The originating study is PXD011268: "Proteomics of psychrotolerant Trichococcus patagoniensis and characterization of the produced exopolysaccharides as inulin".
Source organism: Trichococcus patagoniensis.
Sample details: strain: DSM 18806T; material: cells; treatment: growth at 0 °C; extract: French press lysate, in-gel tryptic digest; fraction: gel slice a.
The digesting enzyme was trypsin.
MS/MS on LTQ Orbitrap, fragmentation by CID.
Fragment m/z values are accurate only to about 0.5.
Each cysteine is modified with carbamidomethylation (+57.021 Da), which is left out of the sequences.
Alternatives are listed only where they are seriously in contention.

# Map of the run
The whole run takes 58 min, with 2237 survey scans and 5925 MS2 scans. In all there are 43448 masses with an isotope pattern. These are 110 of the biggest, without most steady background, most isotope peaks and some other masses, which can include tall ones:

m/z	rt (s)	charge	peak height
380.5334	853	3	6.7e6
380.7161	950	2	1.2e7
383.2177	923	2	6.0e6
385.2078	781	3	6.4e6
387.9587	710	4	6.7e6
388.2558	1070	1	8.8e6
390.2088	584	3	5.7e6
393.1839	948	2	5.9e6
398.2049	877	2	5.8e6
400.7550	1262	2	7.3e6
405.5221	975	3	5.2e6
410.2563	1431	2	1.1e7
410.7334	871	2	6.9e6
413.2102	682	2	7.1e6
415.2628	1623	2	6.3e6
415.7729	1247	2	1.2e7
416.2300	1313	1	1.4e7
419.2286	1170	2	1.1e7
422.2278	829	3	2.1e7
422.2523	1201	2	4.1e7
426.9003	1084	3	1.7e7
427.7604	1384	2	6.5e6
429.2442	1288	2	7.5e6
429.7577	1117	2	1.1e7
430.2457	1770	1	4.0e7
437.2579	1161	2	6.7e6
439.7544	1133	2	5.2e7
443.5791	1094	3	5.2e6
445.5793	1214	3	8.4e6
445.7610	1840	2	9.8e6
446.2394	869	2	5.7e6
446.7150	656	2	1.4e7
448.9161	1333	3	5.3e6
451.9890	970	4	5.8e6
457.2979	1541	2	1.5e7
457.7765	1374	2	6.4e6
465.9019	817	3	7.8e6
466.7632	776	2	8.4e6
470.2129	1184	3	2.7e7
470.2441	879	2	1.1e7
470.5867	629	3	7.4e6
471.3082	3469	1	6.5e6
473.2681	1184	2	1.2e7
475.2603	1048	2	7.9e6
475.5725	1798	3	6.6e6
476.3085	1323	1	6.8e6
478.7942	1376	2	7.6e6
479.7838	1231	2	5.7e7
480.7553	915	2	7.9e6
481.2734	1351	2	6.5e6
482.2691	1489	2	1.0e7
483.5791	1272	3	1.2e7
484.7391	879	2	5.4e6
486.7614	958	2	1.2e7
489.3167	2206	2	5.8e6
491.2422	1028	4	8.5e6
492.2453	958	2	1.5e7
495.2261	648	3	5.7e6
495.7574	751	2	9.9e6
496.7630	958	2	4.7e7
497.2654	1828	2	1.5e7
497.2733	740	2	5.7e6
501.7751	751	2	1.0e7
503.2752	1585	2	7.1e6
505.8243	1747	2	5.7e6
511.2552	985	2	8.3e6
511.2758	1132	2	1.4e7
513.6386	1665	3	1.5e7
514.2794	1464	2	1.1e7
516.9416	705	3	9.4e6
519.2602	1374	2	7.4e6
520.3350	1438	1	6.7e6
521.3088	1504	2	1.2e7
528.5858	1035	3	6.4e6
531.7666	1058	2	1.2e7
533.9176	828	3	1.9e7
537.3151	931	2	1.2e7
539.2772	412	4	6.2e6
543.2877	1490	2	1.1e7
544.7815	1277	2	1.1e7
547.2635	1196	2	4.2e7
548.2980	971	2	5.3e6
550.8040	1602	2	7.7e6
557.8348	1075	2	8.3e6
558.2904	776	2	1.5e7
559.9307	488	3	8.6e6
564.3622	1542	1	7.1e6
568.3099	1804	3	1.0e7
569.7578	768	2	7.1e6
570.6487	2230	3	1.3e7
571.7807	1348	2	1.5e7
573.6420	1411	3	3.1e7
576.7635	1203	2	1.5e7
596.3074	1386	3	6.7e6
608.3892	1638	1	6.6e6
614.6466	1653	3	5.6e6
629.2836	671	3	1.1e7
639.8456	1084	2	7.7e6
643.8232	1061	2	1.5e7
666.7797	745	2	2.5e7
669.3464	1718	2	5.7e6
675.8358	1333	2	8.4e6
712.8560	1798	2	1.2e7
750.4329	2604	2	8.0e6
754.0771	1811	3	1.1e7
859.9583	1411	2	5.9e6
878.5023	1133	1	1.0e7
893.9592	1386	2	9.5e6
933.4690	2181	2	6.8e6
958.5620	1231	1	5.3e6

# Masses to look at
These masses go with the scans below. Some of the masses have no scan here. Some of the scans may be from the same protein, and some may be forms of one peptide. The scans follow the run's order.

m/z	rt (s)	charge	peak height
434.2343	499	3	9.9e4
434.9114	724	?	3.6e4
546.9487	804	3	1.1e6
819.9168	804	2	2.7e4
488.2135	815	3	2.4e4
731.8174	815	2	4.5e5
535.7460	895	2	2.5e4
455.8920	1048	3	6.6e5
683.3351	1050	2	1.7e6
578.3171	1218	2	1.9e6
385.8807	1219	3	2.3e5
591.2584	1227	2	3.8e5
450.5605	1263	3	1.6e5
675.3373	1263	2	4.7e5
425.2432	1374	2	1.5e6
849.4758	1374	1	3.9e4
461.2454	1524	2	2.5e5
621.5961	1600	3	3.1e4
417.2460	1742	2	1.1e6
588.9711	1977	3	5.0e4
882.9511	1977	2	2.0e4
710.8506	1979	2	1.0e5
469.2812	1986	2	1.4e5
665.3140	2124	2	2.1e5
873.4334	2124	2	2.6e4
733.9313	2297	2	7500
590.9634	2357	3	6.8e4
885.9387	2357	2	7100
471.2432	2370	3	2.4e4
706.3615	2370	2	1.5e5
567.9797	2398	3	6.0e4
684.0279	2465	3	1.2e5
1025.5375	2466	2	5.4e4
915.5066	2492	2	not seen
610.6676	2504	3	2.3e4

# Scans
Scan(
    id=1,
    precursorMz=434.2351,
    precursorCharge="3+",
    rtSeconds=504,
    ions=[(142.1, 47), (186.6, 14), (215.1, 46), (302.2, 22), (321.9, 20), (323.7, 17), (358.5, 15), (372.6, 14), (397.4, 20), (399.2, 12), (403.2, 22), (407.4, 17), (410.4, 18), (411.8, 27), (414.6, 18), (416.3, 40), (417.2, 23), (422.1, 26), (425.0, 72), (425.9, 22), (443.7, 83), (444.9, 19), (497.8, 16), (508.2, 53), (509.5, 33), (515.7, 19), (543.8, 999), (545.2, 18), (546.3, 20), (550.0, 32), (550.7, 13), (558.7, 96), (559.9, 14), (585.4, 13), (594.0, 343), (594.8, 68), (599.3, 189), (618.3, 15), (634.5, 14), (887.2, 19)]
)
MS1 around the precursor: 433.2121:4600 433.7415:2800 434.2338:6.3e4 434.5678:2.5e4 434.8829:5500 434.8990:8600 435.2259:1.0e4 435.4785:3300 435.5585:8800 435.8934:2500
Explained peaks: -
Peptide call: no reliable match

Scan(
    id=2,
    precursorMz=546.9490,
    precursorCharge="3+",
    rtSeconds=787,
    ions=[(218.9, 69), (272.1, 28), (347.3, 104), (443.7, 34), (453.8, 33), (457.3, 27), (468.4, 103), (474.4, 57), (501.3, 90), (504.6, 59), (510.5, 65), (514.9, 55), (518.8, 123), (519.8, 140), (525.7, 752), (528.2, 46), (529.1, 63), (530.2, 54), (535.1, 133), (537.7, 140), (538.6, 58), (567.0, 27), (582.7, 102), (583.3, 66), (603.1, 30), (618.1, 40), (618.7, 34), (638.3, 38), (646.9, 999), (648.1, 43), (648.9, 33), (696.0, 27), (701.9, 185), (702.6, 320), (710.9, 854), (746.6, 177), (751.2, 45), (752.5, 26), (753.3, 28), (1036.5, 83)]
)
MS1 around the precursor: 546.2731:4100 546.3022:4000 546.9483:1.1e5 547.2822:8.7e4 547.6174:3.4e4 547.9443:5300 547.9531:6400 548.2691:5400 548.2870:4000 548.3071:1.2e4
Explained peaks:
753.3  y8
1036.5  y11
518.8  y11 2+
582.7  y12 2+
646.9  y14 2+
710.9  y15 2+
474.4  y15 3+
218.9  b2
347.3  b3
603.1  b6
443.7  b9 2+
701.9  y15-H2O 2+
468.4  y15-H2O 3+
746.6  y16 2+ or b16 2+
Peptide call: M[Oxidation]AQGAKPGEGGQLPGPK
Estimated confidence: 99%
From: Glutamate synthase (NADH) large subunit (C8U37_10539, A0A2T5IMV9)

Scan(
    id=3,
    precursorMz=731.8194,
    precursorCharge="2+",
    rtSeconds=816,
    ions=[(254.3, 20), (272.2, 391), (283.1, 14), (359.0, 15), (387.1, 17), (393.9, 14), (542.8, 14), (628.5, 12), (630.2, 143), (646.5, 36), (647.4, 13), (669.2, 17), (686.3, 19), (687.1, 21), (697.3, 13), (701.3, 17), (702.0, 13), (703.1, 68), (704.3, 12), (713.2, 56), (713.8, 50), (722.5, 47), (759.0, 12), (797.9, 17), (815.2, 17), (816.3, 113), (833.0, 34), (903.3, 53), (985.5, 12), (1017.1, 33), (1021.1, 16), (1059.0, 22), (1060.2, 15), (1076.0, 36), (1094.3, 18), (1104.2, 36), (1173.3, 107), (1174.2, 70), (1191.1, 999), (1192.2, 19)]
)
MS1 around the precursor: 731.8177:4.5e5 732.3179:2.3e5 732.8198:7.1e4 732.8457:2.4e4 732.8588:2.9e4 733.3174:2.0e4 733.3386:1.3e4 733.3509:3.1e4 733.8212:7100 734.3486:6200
Explained peaks:
272.2  y2
630.2  y6
816.3  y8
903.3  y9
1017.1  y10
1104.2  y11
646.5  y13 2+
833.0  b9
1076.0  b12
1191.1  b13
687.1  b8-NH3
1059.0  b12-NH3
1173.3  b13-H2O
722.5  precursor-H2O 2+
1060.2  b12-NH3 isotope
1192.2  b13 isotope
Peptide call: LGGMSNSGEGGEDPR
Estimated confidence: 99%
From: Glutamate synthase (NADH) large subunit (C8U37_10539, A0A2T5IMV9)

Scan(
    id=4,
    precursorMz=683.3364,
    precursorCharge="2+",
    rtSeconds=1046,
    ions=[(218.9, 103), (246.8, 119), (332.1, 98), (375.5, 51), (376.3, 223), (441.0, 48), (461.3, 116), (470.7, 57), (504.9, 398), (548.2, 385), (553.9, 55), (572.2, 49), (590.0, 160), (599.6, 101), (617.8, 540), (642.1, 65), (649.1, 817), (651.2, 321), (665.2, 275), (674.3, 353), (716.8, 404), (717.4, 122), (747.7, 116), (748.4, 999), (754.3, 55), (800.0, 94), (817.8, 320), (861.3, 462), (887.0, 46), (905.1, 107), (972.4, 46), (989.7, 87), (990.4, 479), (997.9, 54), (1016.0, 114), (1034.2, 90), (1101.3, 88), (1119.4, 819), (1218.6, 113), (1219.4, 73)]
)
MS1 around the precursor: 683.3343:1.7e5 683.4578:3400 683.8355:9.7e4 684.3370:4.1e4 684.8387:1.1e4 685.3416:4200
Explained peaks:
332.1  y3
461.3  y4
548.2  y5
649.1  y6
748.4  y7
861.3  y8
990.4  y9
1119.4  y10
1218.6  y11
246.8  b2
376.3  b3
504.9  b4
717.4  b6
905.1  b8
1034.2  b9
972.4  y9-H2O
1101.3  y10-H2O
218.9  a2
590.0  a5
674.3  precursor-H2O 2+
Peptide call: M[Oxidation]VEEIVTSEGQK
Estimated confidence: 99%
From: Glutamate synthase (NADH) large subunit (C8U37_10539, A0A2T5IMV9)

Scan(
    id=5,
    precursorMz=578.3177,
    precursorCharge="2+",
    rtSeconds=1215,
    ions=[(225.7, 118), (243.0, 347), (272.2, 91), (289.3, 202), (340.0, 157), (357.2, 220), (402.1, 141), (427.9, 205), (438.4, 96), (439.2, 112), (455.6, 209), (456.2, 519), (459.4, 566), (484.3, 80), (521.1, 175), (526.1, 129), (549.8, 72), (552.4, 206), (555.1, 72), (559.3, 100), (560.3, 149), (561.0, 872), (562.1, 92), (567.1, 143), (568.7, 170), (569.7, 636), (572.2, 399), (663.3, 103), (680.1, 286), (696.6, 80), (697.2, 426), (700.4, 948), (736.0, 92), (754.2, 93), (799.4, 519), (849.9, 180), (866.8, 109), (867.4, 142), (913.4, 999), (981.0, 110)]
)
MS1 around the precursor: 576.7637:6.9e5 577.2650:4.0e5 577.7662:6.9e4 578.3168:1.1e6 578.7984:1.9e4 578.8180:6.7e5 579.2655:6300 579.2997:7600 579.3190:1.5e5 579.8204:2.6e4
Explained peaks:
289.3  y2
402.1  y3
459.4  y4
572.2  y5
700.4  y6
799.4  y7
913.4  y8
243.0  b2
357.2  b3
456.2  b4
697.2  b6
754.2  b7
867.4  b8
272.2  y2-NH3
555.1  y5-NH3
340.0  b3-NH3
439.2  b4-NH3
567.1  b5-NH3
569.7  precursor-H2O 2+
Peptide call: NQNVQLGLNR
Estimated confidence: 99%
From: Penicillin-binding protein 1A (C8U37_10786, A0A2T5ILL5)

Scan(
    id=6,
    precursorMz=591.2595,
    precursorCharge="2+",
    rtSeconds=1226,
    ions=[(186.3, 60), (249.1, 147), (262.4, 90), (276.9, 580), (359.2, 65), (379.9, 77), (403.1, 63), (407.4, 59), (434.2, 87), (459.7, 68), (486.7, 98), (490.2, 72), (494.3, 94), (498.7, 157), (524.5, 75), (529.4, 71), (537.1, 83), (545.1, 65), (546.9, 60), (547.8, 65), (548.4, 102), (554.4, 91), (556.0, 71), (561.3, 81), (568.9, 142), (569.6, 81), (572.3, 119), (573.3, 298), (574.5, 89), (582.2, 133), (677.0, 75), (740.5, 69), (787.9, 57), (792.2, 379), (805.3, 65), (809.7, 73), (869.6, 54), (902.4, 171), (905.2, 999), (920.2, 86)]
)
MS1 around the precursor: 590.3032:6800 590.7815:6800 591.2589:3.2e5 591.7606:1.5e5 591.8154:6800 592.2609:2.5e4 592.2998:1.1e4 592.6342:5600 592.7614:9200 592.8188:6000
Explained peaks:
434.2  y4
677.0  y6
792.2  y7
905.2  y8
276.9  b2
805.3  b7
920.2  b8
359.2  y3-H2O
902.4  b8-H2O
249.1  a2
582.2  precursor-H2O 2+
Peptide call: FELDENGDSR
Estimated confidence: 99%
From: Glutamate synthase (NADH) large subunit (C8U37_10539, A0A2T5IMV9)

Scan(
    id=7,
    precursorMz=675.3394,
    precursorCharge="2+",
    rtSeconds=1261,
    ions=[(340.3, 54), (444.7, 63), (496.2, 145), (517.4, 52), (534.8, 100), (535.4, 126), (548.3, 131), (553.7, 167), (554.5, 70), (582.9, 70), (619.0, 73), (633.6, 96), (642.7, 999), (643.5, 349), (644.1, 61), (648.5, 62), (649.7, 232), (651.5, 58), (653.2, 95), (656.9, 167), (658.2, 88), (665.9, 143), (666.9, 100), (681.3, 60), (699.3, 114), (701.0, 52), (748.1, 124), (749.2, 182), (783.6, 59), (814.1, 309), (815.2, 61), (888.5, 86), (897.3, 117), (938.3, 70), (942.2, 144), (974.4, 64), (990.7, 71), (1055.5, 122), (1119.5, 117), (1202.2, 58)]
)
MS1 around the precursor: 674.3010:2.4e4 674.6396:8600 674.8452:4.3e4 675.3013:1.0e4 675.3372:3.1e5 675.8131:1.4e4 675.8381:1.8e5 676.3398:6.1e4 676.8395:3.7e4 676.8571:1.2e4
Relative to scan 4, the neutral mass is about 15.99 Da lighter. Shared peaks include that scan's y5, y9 and y10.
Explained peaks:
548.3  y5
990.7  y9
496.2  y9 2+
1119.5  y10
Peptide call: MVEEIVTSEGQK
Estimated confidence: 90%
From: Glutamate synthase (NADH) large subunit (C8U37_10539, A0A2T5IMV9)

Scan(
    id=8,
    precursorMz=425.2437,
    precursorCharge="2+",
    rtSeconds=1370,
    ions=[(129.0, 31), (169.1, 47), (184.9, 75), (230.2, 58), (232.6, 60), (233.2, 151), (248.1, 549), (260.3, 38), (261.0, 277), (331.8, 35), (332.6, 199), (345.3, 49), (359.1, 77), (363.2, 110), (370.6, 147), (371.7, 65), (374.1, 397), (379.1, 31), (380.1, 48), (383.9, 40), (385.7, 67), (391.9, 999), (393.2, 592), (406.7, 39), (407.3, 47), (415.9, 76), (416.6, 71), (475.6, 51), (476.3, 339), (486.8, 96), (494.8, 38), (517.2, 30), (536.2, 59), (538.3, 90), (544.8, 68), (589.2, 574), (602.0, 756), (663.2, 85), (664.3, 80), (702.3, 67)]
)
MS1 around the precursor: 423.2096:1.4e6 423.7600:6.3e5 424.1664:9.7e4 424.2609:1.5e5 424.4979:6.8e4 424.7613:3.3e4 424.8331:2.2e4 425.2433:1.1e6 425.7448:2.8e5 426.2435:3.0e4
Explained peaks:
248.1  y2
363.2  y3
476.3  y4
589.2  y5
702.3  y6
261.0  b2
374.1  b3
602.0  b5
129.0  y1-H2O
233.2  a2
Peptide call: M[Oxidation]LLIDTK
Estimated confidence: 99%
From: Glutamate synthase (NADH) large subunit (C8U37_10539, A0A2T5IMV9)

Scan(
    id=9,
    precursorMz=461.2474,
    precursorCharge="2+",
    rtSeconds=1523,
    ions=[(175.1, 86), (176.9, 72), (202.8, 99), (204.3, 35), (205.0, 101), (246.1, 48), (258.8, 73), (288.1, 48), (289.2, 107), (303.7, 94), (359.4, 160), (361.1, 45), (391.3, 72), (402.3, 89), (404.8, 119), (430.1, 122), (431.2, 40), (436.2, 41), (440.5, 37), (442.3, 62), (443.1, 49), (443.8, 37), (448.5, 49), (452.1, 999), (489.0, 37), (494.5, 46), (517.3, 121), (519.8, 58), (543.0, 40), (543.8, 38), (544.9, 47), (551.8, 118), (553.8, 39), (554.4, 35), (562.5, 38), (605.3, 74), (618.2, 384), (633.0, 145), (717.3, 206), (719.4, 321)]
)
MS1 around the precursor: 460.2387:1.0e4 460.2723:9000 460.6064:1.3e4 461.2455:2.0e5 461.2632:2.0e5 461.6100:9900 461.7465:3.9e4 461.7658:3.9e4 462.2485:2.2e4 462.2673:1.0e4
Explained peaks:
175.1  y1
289.2  y3
402.3  y4
517.3  y5
618.2  y6
717.3  y7
359.4  y7 2+
205.0  b2
176.9  a2
452.1  precursor-H2O 2+
Peptide call: GFVTDIGGR
Estimated confidence: 99%
From: Phosphoenolpyruvate-protein phosphotransferase (C8U37_10192, A0A2T5IR09)

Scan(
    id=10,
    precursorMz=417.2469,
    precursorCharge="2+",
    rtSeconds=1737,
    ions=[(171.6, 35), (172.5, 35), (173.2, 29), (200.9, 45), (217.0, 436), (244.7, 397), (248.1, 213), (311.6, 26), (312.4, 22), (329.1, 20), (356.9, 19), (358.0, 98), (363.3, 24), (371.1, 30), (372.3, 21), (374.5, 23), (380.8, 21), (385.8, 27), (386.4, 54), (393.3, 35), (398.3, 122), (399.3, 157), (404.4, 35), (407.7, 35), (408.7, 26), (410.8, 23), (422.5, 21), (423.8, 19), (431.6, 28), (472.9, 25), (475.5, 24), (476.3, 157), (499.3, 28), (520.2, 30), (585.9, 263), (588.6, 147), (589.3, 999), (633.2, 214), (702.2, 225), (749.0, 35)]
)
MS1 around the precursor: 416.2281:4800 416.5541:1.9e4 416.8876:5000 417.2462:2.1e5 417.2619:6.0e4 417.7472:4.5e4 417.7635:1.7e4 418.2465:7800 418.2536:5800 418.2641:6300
Relative to scan 8, the neutral mass is about 15.99 Da lighter. The peaks in common include scan 8's y2, y4, y5 and y6. Shifted by that mass: that scan's b2 to 244.7, b3 to 358.0.
Explained peaks:
248.1  y2
476.3  y4
589.3  y5
702.2  y6
244.7  b2
358.0  b3
217.0  a2
Peptide call: MLLIDTK
Estimated confidence: 98%
From: Glutamate synthase (NADH) large subunit (C8U37_10539, A0A2T5IMV9)

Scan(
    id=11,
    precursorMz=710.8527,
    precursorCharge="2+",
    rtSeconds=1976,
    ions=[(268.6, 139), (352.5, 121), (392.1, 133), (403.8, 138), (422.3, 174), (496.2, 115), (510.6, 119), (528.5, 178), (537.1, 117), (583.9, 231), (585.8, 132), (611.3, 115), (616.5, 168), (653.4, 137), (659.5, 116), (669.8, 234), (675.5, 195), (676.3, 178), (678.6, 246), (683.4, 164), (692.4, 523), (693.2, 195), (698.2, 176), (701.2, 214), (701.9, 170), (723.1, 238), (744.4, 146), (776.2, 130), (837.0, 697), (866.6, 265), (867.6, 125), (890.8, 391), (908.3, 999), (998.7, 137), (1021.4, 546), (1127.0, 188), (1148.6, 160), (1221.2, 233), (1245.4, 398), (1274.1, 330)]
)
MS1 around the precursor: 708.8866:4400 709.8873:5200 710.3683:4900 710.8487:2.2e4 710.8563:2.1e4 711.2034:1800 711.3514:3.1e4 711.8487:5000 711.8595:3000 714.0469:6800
Explained peaks:
422.3  y3
537.1  y4
723.1  y5
837.0  y6
908.3  y7
1021.4  y8
1221.2  y10
611.3  y10 2+
675.5  y11 2+
583.9  b6
698.2  b7
1274.1  b11
496.2  b5-NH3
701.9  precursor-H2O 2+
Peptide call: AQSILANWDQM[Oxidation]K
Estimated confidence: 99%
From: Glutamate synthase (NADH) large subunit (C8U37_10539, A0A2T5IMV9)

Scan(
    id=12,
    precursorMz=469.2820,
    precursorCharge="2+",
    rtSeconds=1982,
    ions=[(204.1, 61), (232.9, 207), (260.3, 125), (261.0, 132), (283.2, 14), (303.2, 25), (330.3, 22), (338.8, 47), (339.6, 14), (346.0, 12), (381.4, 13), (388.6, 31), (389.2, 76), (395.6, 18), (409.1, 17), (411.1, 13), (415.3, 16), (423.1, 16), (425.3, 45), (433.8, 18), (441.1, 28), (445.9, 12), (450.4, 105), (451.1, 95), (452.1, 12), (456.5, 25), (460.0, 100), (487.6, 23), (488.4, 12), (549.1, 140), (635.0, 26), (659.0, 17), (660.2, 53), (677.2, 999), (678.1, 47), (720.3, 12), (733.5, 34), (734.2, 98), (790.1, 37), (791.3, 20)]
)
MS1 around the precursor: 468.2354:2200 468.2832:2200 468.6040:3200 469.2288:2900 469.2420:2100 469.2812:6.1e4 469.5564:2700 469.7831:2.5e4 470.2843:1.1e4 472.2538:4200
Explained peaks:
204.1  y2
303.2  y3
450.4  y4
549.1  y5
677.2  y6
790.1  y7
261.0  b2
389.2  b3
734.2  b6
660.2  y6-NH3
232.9  a2
460.0  precursor-H2O 2+
678.1  y6 isotope
Peptide call: FIQVFVGK
Estimated confidence: 99%
From: Glutamate synthase (NADH) large subunit (C8U37_10539, A0A2T5IMV9)

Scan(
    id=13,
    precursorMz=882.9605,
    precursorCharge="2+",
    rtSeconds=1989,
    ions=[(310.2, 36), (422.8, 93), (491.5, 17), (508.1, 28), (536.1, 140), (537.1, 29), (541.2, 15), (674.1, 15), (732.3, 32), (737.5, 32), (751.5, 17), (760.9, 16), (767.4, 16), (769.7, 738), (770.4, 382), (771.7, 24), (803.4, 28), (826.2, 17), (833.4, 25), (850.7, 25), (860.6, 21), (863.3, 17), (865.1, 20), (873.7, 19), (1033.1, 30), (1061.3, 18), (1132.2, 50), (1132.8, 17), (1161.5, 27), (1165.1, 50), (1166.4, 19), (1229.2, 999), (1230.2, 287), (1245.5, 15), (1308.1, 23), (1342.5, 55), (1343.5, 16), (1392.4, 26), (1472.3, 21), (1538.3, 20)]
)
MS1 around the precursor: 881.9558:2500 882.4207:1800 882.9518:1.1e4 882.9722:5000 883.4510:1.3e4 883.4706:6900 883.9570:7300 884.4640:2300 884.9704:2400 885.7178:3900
Explained peaks:
732.3  y5
1132.2  y9
1229.2  y10
1342.5  y11
769.7  y13 2+
536.1  b5
833.4  b8
508.1  a5
537.1  b5 isotope
1230.2  y10 isotope
1343.5  y11 isotope
Peptide call: ILPVIPAEEAM[Oxidation]QYM[Oxidation]K
Estimated confidence: 90%
From: Pyruvate-ferredoxin/flavodoxin oxidoreductase (C8U37_108128, A0A2T5IL92)

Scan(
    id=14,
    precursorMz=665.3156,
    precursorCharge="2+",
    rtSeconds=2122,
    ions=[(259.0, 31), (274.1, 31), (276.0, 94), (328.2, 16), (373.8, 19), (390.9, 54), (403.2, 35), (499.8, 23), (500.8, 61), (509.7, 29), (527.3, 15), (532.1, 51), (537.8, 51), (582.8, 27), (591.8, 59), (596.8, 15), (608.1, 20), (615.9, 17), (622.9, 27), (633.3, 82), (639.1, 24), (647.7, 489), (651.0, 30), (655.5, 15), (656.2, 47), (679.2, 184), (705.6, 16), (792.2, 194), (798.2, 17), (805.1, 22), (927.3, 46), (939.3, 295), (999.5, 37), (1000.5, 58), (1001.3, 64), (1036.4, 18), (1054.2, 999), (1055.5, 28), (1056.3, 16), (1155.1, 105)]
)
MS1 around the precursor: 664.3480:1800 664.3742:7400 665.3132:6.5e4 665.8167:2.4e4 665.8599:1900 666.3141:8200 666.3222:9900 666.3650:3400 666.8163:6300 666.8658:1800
Explained peaks:
274.1  y2
403.2  y3
532.1  y4
679.2  y5
792.2  y6
939.3  y7
1054.2  y8
591.8  y9 2+
276.0  b2
390.9  b3
651.0  b5
798.2  b6
927.3  b7
1155.1  b9
259.0  b2-NH3
633.3  b5-H2O
656.2  precursor-H2O 2+
Peptide call: FQDFLM[Oxidation]EEVR
Estimated confidence: 99%
From: Pyruvate-ferredoxin/flavodoxin oxidoreductase (C8U37_108128, A0A2T5IL92)

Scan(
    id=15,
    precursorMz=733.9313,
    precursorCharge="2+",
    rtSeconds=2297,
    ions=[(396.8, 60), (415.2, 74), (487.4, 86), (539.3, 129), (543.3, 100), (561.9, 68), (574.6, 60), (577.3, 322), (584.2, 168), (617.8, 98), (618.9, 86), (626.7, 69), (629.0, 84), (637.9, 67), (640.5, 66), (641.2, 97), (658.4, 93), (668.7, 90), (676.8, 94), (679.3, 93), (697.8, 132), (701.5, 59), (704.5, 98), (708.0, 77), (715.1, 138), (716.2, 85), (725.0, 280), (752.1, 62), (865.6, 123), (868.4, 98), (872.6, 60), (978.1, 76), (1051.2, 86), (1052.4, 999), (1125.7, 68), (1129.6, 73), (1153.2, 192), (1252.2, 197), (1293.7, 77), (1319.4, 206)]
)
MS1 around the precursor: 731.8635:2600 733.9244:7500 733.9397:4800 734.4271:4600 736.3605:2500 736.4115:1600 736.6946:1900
Explained peaks:
487.4  y4
584.2  y5
1052.4  y9
1153.2  y10
577.3  y10 2+
626.7  y11 2+
415.2  b4
641.2  b6
679.3  y6-H2O
617.8  y11-H2O 2+
752.1  b7-H2O
725.0  precursor-H2O 2+
Peptide call: TLVTPEEIPQVLK
Estimated confidence: 99%
From: Penicillin-binding protein 1A (C8U37_10786, A0A2T5ILL5)

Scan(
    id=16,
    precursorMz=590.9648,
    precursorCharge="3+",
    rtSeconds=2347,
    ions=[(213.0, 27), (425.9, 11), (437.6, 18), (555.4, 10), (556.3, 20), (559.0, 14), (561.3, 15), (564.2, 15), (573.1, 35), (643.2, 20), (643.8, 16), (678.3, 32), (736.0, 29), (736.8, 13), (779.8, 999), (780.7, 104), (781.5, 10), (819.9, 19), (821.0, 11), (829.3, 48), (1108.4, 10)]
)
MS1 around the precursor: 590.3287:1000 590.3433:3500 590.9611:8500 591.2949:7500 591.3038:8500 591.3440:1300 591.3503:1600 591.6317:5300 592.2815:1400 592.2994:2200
Explained peaks:
779.8  y13 2+
829.3  y14 2+
213.0  b2
Peptide call: LVSDALDLLENM[Oxidation]EHR
Estimated confidence: 90%
From: Glutamate synthase (NADH) large subunit (C8U37_10539, A0A2T5IMV9)

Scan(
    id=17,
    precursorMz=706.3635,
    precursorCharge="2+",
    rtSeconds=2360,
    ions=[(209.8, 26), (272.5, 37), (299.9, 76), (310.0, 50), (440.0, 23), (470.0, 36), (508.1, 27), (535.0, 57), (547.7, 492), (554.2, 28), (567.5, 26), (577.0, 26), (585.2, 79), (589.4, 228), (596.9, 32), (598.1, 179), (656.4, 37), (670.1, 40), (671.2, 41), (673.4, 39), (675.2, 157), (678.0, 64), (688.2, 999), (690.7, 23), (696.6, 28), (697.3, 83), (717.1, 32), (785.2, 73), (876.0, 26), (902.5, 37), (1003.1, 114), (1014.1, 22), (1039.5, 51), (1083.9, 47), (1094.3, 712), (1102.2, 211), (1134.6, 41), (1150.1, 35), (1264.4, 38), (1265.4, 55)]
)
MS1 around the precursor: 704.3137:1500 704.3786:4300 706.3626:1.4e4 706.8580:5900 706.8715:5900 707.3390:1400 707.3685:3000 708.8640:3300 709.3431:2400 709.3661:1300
Explained peaks:
310.0  y2
1094.3  y9
547.7  y9 2+
598.1  y10 2+
785.2  b7
1003.1  b9
1102.2  b10
1265.4  b11
589.4  y10-H2O 2+
299.9  b3-H2O
697.3  precursor-H2O 2+
Peptide call: DTTPEQLFAVYK
Estimated confidence: 95%
From: Pyruvate-ferredoxin/flavodoxin oxidoreductase (C8U37_108128, A0A2T5IL92)

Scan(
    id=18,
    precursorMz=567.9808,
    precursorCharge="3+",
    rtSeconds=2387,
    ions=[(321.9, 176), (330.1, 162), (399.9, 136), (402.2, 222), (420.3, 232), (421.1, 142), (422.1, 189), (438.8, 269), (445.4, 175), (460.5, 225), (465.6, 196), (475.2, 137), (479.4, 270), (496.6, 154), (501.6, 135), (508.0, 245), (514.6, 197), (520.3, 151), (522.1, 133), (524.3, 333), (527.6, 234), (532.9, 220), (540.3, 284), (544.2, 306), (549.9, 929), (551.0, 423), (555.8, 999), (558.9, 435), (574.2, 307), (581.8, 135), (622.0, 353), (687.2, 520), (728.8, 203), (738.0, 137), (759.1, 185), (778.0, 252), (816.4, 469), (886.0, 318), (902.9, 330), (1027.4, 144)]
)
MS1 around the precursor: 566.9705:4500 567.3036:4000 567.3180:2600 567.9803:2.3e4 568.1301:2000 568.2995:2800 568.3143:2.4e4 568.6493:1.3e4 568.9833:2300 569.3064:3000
Explained peaks: -
Peptide call: no reliable match

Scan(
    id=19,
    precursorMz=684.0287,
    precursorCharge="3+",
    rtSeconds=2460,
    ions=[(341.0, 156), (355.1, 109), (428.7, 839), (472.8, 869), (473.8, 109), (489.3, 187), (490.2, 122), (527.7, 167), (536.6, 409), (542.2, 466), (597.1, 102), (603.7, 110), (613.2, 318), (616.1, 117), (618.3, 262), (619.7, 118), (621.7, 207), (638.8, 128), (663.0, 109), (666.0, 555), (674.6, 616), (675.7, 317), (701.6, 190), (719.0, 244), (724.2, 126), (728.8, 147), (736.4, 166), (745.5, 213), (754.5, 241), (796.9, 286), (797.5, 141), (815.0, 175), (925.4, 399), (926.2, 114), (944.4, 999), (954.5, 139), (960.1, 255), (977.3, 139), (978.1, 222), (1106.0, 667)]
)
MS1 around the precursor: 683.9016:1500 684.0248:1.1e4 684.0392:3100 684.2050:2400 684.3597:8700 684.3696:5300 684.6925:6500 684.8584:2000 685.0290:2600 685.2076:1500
Explained peaks:
542.2  y5
613.2  y6
944.4  y9
472.8  y9 2+
536.6  y10 2+
618.3  y11 2+
674.6  y12 2+
724.2  y13 2+
925.4  y17 2+
978.1  b9
719.0  b13 2+
Peptide call: TVDLSSVLYQPYAAPNVGR
Estimated confidence: 99%
From: Glutamate synthase (NADH) large subunit (C8U37_10539, A0A2T5IMV9)

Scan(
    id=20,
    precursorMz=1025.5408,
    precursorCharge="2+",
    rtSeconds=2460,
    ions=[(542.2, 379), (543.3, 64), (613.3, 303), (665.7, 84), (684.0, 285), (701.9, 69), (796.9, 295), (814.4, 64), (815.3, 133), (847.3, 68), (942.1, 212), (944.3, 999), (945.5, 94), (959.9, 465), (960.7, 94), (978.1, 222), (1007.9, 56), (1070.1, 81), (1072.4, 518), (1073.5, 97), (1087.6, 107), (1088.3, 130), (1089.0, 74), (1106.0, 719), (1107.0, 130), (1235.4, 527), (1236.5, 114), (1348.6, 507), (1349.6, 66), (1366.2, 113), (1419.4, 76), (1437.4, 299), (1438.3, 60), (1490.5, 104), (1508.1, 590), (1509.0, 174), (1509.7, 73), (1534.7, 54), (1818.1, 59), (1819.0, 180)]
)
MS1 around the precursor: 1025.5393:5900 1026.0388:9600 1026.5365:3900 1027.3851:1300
Same neutral mass as scan 19, in a different charge state and at about the same time. Shared peaks include scan 19's b9, y5, y6 and y9.
Explained peaks:
542.2  y5
613.3  y6
847.3  y8
944.3  y9
1072.4  y10
1235.4  y11
1348.6  y12
1534.7  y14
815.3  b8
978.1  b9
1437.4  b13
1819.0  b17
1088.3  b10-H2O
1419.4  b13-H2O
1490.5  b14-H2O
684.0  y7 or b7-H2O
543.3  y5 isotope
945.5  y9 isotope
1073.5  y10 isotope
1236.5  y11 isotope
1438.3  b13 isotope
Peptide call: TVDLSSVLYQPYAAPNVGR
Estimated confidence: 99%
From: Glutamate synthase (NADH) large subunit (C8U37_10539, A0A2T5IMV9)

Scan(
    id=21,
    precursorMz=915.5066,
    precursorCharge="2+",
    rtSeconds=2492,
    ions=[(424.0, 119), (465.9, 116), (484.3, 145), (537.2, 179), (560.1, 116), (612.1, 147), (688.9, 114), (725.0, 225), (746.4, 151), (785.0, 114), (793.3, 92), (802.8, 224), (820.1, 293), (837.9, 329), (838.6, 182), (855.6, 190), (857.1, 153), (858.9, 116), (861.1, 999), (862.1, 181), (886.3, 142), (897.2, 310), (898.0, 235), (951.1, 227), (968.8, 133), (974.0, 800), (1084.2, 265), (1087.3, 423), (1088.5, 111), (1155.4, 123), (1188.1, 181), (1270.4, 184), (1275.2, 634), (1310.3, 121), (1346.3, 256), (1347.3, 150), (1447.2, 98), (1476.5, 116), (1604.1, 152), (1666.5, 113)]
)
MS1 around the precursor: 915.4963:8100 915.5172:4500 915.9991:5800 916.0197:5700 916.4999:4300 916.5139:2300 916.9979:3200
Explained peaks:
560.1  y5
861.1  y8
974.0  y9
1087.3  y10
1188.1  y11
1275.2  y12
1346.3  y13
858.9  y17 2+
1084.2  b11
1155.4  b12
1270.4  b13
793.3  y16-H2O 2+
465.9  b5-H2O
537.2  b6-H2O
725.0  b8-H2O
1666.5  b17-NH3
862.1  y8 isotope
1347.3  y13 isotope
Peptide call: LIGTVASTILDADGNEIK
Estimated confidence: 99%
From: Penicillin-binding protein 1A (C8U37_10786, A0A2T5ILL5)

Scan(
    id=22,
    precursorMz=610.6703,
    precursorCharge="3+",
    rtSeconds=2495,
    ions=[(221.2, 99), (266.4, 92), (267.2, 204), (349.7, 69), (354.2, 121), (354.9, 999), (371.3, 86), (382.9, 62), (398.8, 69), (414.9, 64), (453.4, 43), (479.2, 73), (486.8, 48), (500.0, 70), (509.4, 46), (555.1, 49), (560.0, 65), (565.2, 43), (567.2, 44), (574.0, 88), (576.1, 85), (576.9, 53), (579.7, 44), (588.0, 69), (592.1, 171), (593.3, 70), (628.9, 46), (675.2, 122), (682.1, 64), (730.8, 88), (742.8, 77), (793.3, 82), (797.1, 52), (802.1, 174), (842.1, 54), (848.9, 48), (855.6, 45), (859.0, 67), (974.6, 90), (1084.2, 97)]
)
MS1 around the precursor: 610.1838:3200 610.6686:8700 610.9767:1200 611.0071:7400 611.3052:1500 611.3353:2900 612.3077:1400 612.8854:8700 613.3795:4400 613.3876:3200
Explained peaks:
560.0  y5
675.2  y6
974.6  y9
802.1  y16 2+
859.0  y17 2+
555.1  b6
793.3  y16-H2O 2+
Peptide call: LIGTVASTILDADGNEIK
Estimated confidence: 90%
From: Penicillin-binding protein 1A (C8U37_10786, A0A2T5ILL5)

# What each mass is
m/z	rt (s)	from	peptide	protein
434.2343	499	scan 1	unlabelled	-
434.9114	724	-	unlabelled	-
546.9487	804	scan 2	M[Oxidation]AQGAKPGEGGQLPGPK	Glutamate synthase (NADH) large subunit (A0A2T5IMV9)
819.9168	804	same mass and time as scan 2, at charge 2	M[Oxidation]AQGAKPGEGGQLPGPK	Glutamate synthase (NADH) large subunit (A0A2T5IMV9)
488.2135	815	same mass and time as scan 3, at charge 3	LGGMSNSGEGGEDPR	Glutamate synthase (NADH) large subunit (A0A2T5IMV9)
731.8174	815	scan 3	LGGMSNSGEGGEDPR	Glutamate synthase (NADH) large subunit (A0A2T5IMV9)
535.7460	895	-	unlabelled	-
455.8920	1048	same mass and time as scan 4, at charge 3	M[Oxidation]VEEIVTSEGQK	Glutamate synthase (NADH) large subunit (A0A2T5IMV9)
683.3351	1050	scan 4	M[Oxidation]VEEIVTSEGQK	Glutamate synthase (NADH) large subunit (A0A2T5IMV9)
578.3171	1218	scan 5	NQNVQLGLNR	Penicillin-binding protein 1A (A0A2T5ILL5)
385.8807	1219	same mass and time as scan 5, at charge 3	NQNVQLGLNR	Penicillin-binding protein 1A (A0A2T5ILL5)
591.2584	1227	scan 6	FELDENGDSR	Glutamate synthase (NADH) large subunit (A0A2T5IMV9)
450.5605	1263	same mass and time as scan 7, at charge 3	MVEEIVTSEGQK	Glutamate synthase (NADH) large subunit (A0A2T5IMV9)
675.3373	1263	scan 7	MVEEIVTSEGQK	Glutamate synthase (NADH) large subunit (A0A2T5IMV9)
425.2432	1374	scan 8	M[Oxidation]LLIDTK	Glutamate synthase (NADH) large subunit (A0A2T5IMV9)
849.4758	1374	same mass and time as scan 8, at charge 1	M[Oxidation]LLIDTK	Glutamate synthase (NADH) large subunit (A0A2T5IMV9)
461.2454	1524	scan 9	GFVTDIGGR	Phosphoenolpyruvate-protein phosphotransferase (A0A2T5IR09)
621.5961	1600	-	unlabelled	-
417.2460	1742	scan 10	MLLIDTK	Glutamate synthase (NADH) large subunit (A0A2T5IMV9)
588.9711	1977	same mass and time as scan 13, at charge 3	ILPVIPAEEAM[Oxidation]QYM[Oxidation]K	Pyruvate-ferredoxin/flavodoxin oxidoreductase (A0A2T5IL92)
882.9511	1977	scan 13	ILPVIPAEEAM[Oxidation]QYM[Oxidation]K	Pyruvate-ferredoxin/flavodoxin oxidoreductase (A0A2T5IL92)
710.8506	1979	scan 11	AQSILANWDQM[Oxidation]K	Glutamate synthase (NADH) large subunit (A0A2T5IMV9)
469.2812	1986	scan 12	FIQVFVGK	Glutamate synthase (NADH) large subunit (A0A2T5IMV9)
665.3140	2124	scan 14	FQDFLM[Oxidation]EEVR	Pyruvate-ferredoxin/flavodoxin oxidoreductase (A0A2T5IL92)
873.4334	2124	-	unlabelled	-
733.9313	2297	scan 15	TLVTPEEIPQVLK	Penicillin-binding protein 1A (A0A2T5ILL5)
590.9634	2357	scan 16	LVSDALDLLENM[Oxidation]EHR	Glutamate synthase (NADH) large subunit (A0A2T5IMV9)
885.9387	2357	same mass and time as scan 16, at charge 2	LVSDALDLLENM[Oxidation]EHR	Glutamate synthase (NADH) large subunit (A0A2T5IMV9)
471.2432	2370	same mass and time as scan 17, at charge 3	DTTPEQLFAVYK	Pyruvate-ferredoxin/flavodoxin oxidoreductase (A0A2T5IL92)
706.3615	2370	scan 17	DTTPEQLFAVYK	Pyruvate-ferredoxin/flavodoxin oxidoreductase (A0A2T5IL92)
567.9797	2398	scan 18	unlabelled	-
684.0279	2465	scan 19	TVDLSSVLYQPYAAPNVGR	Glutamate synthase (NADH) large subunit (A0A2T5IMV9)
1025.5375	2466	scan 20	TVDLSSVLYQPYAAPNVGR	Glutamate synthase (NADH) large subunit (A0A2T5IMV9)
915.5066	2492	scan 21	LIGTVASTILDADGNEIK	Penicillin-binding protein 1A (A0A2T5ILL5)
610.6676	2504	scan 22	LIGTVASTILDADGNEIK	Penicillin-binding protein 1A (A0A2T5ILL5)

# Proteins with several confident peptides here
- Scans 2, 3, 4, 6, 7, 8, 10, 11, 12, 16, 19 and 20: 9 peptides of Glutamate synthase (NADH) large subunit (C8U37_10539, A0A2T5IMV9). These scans cover residues 38-52, 113-124, 149-156, 414-420, 906-920, 922-931, 960-976, 1209-1227 and 1468-1479 of its 1525 residues.
- Scans 5, 15, 21 and 22: 3 peptides of Penicillin-binding protein 1A (C8U37_10786, A0A2T5ILL5). These scans cover residues 82-99, 109-121 and 387-396 of its 854 residues.
- Scans 13, 14 and 17: 3 peptides of Pyruvate-ferredoxin/flavodoxin oxidoreductase (C8U37_108128, A0A2T5IL92). These scans cover residues 370-381, 570-584 and 1131-1140 of its 1179 residues.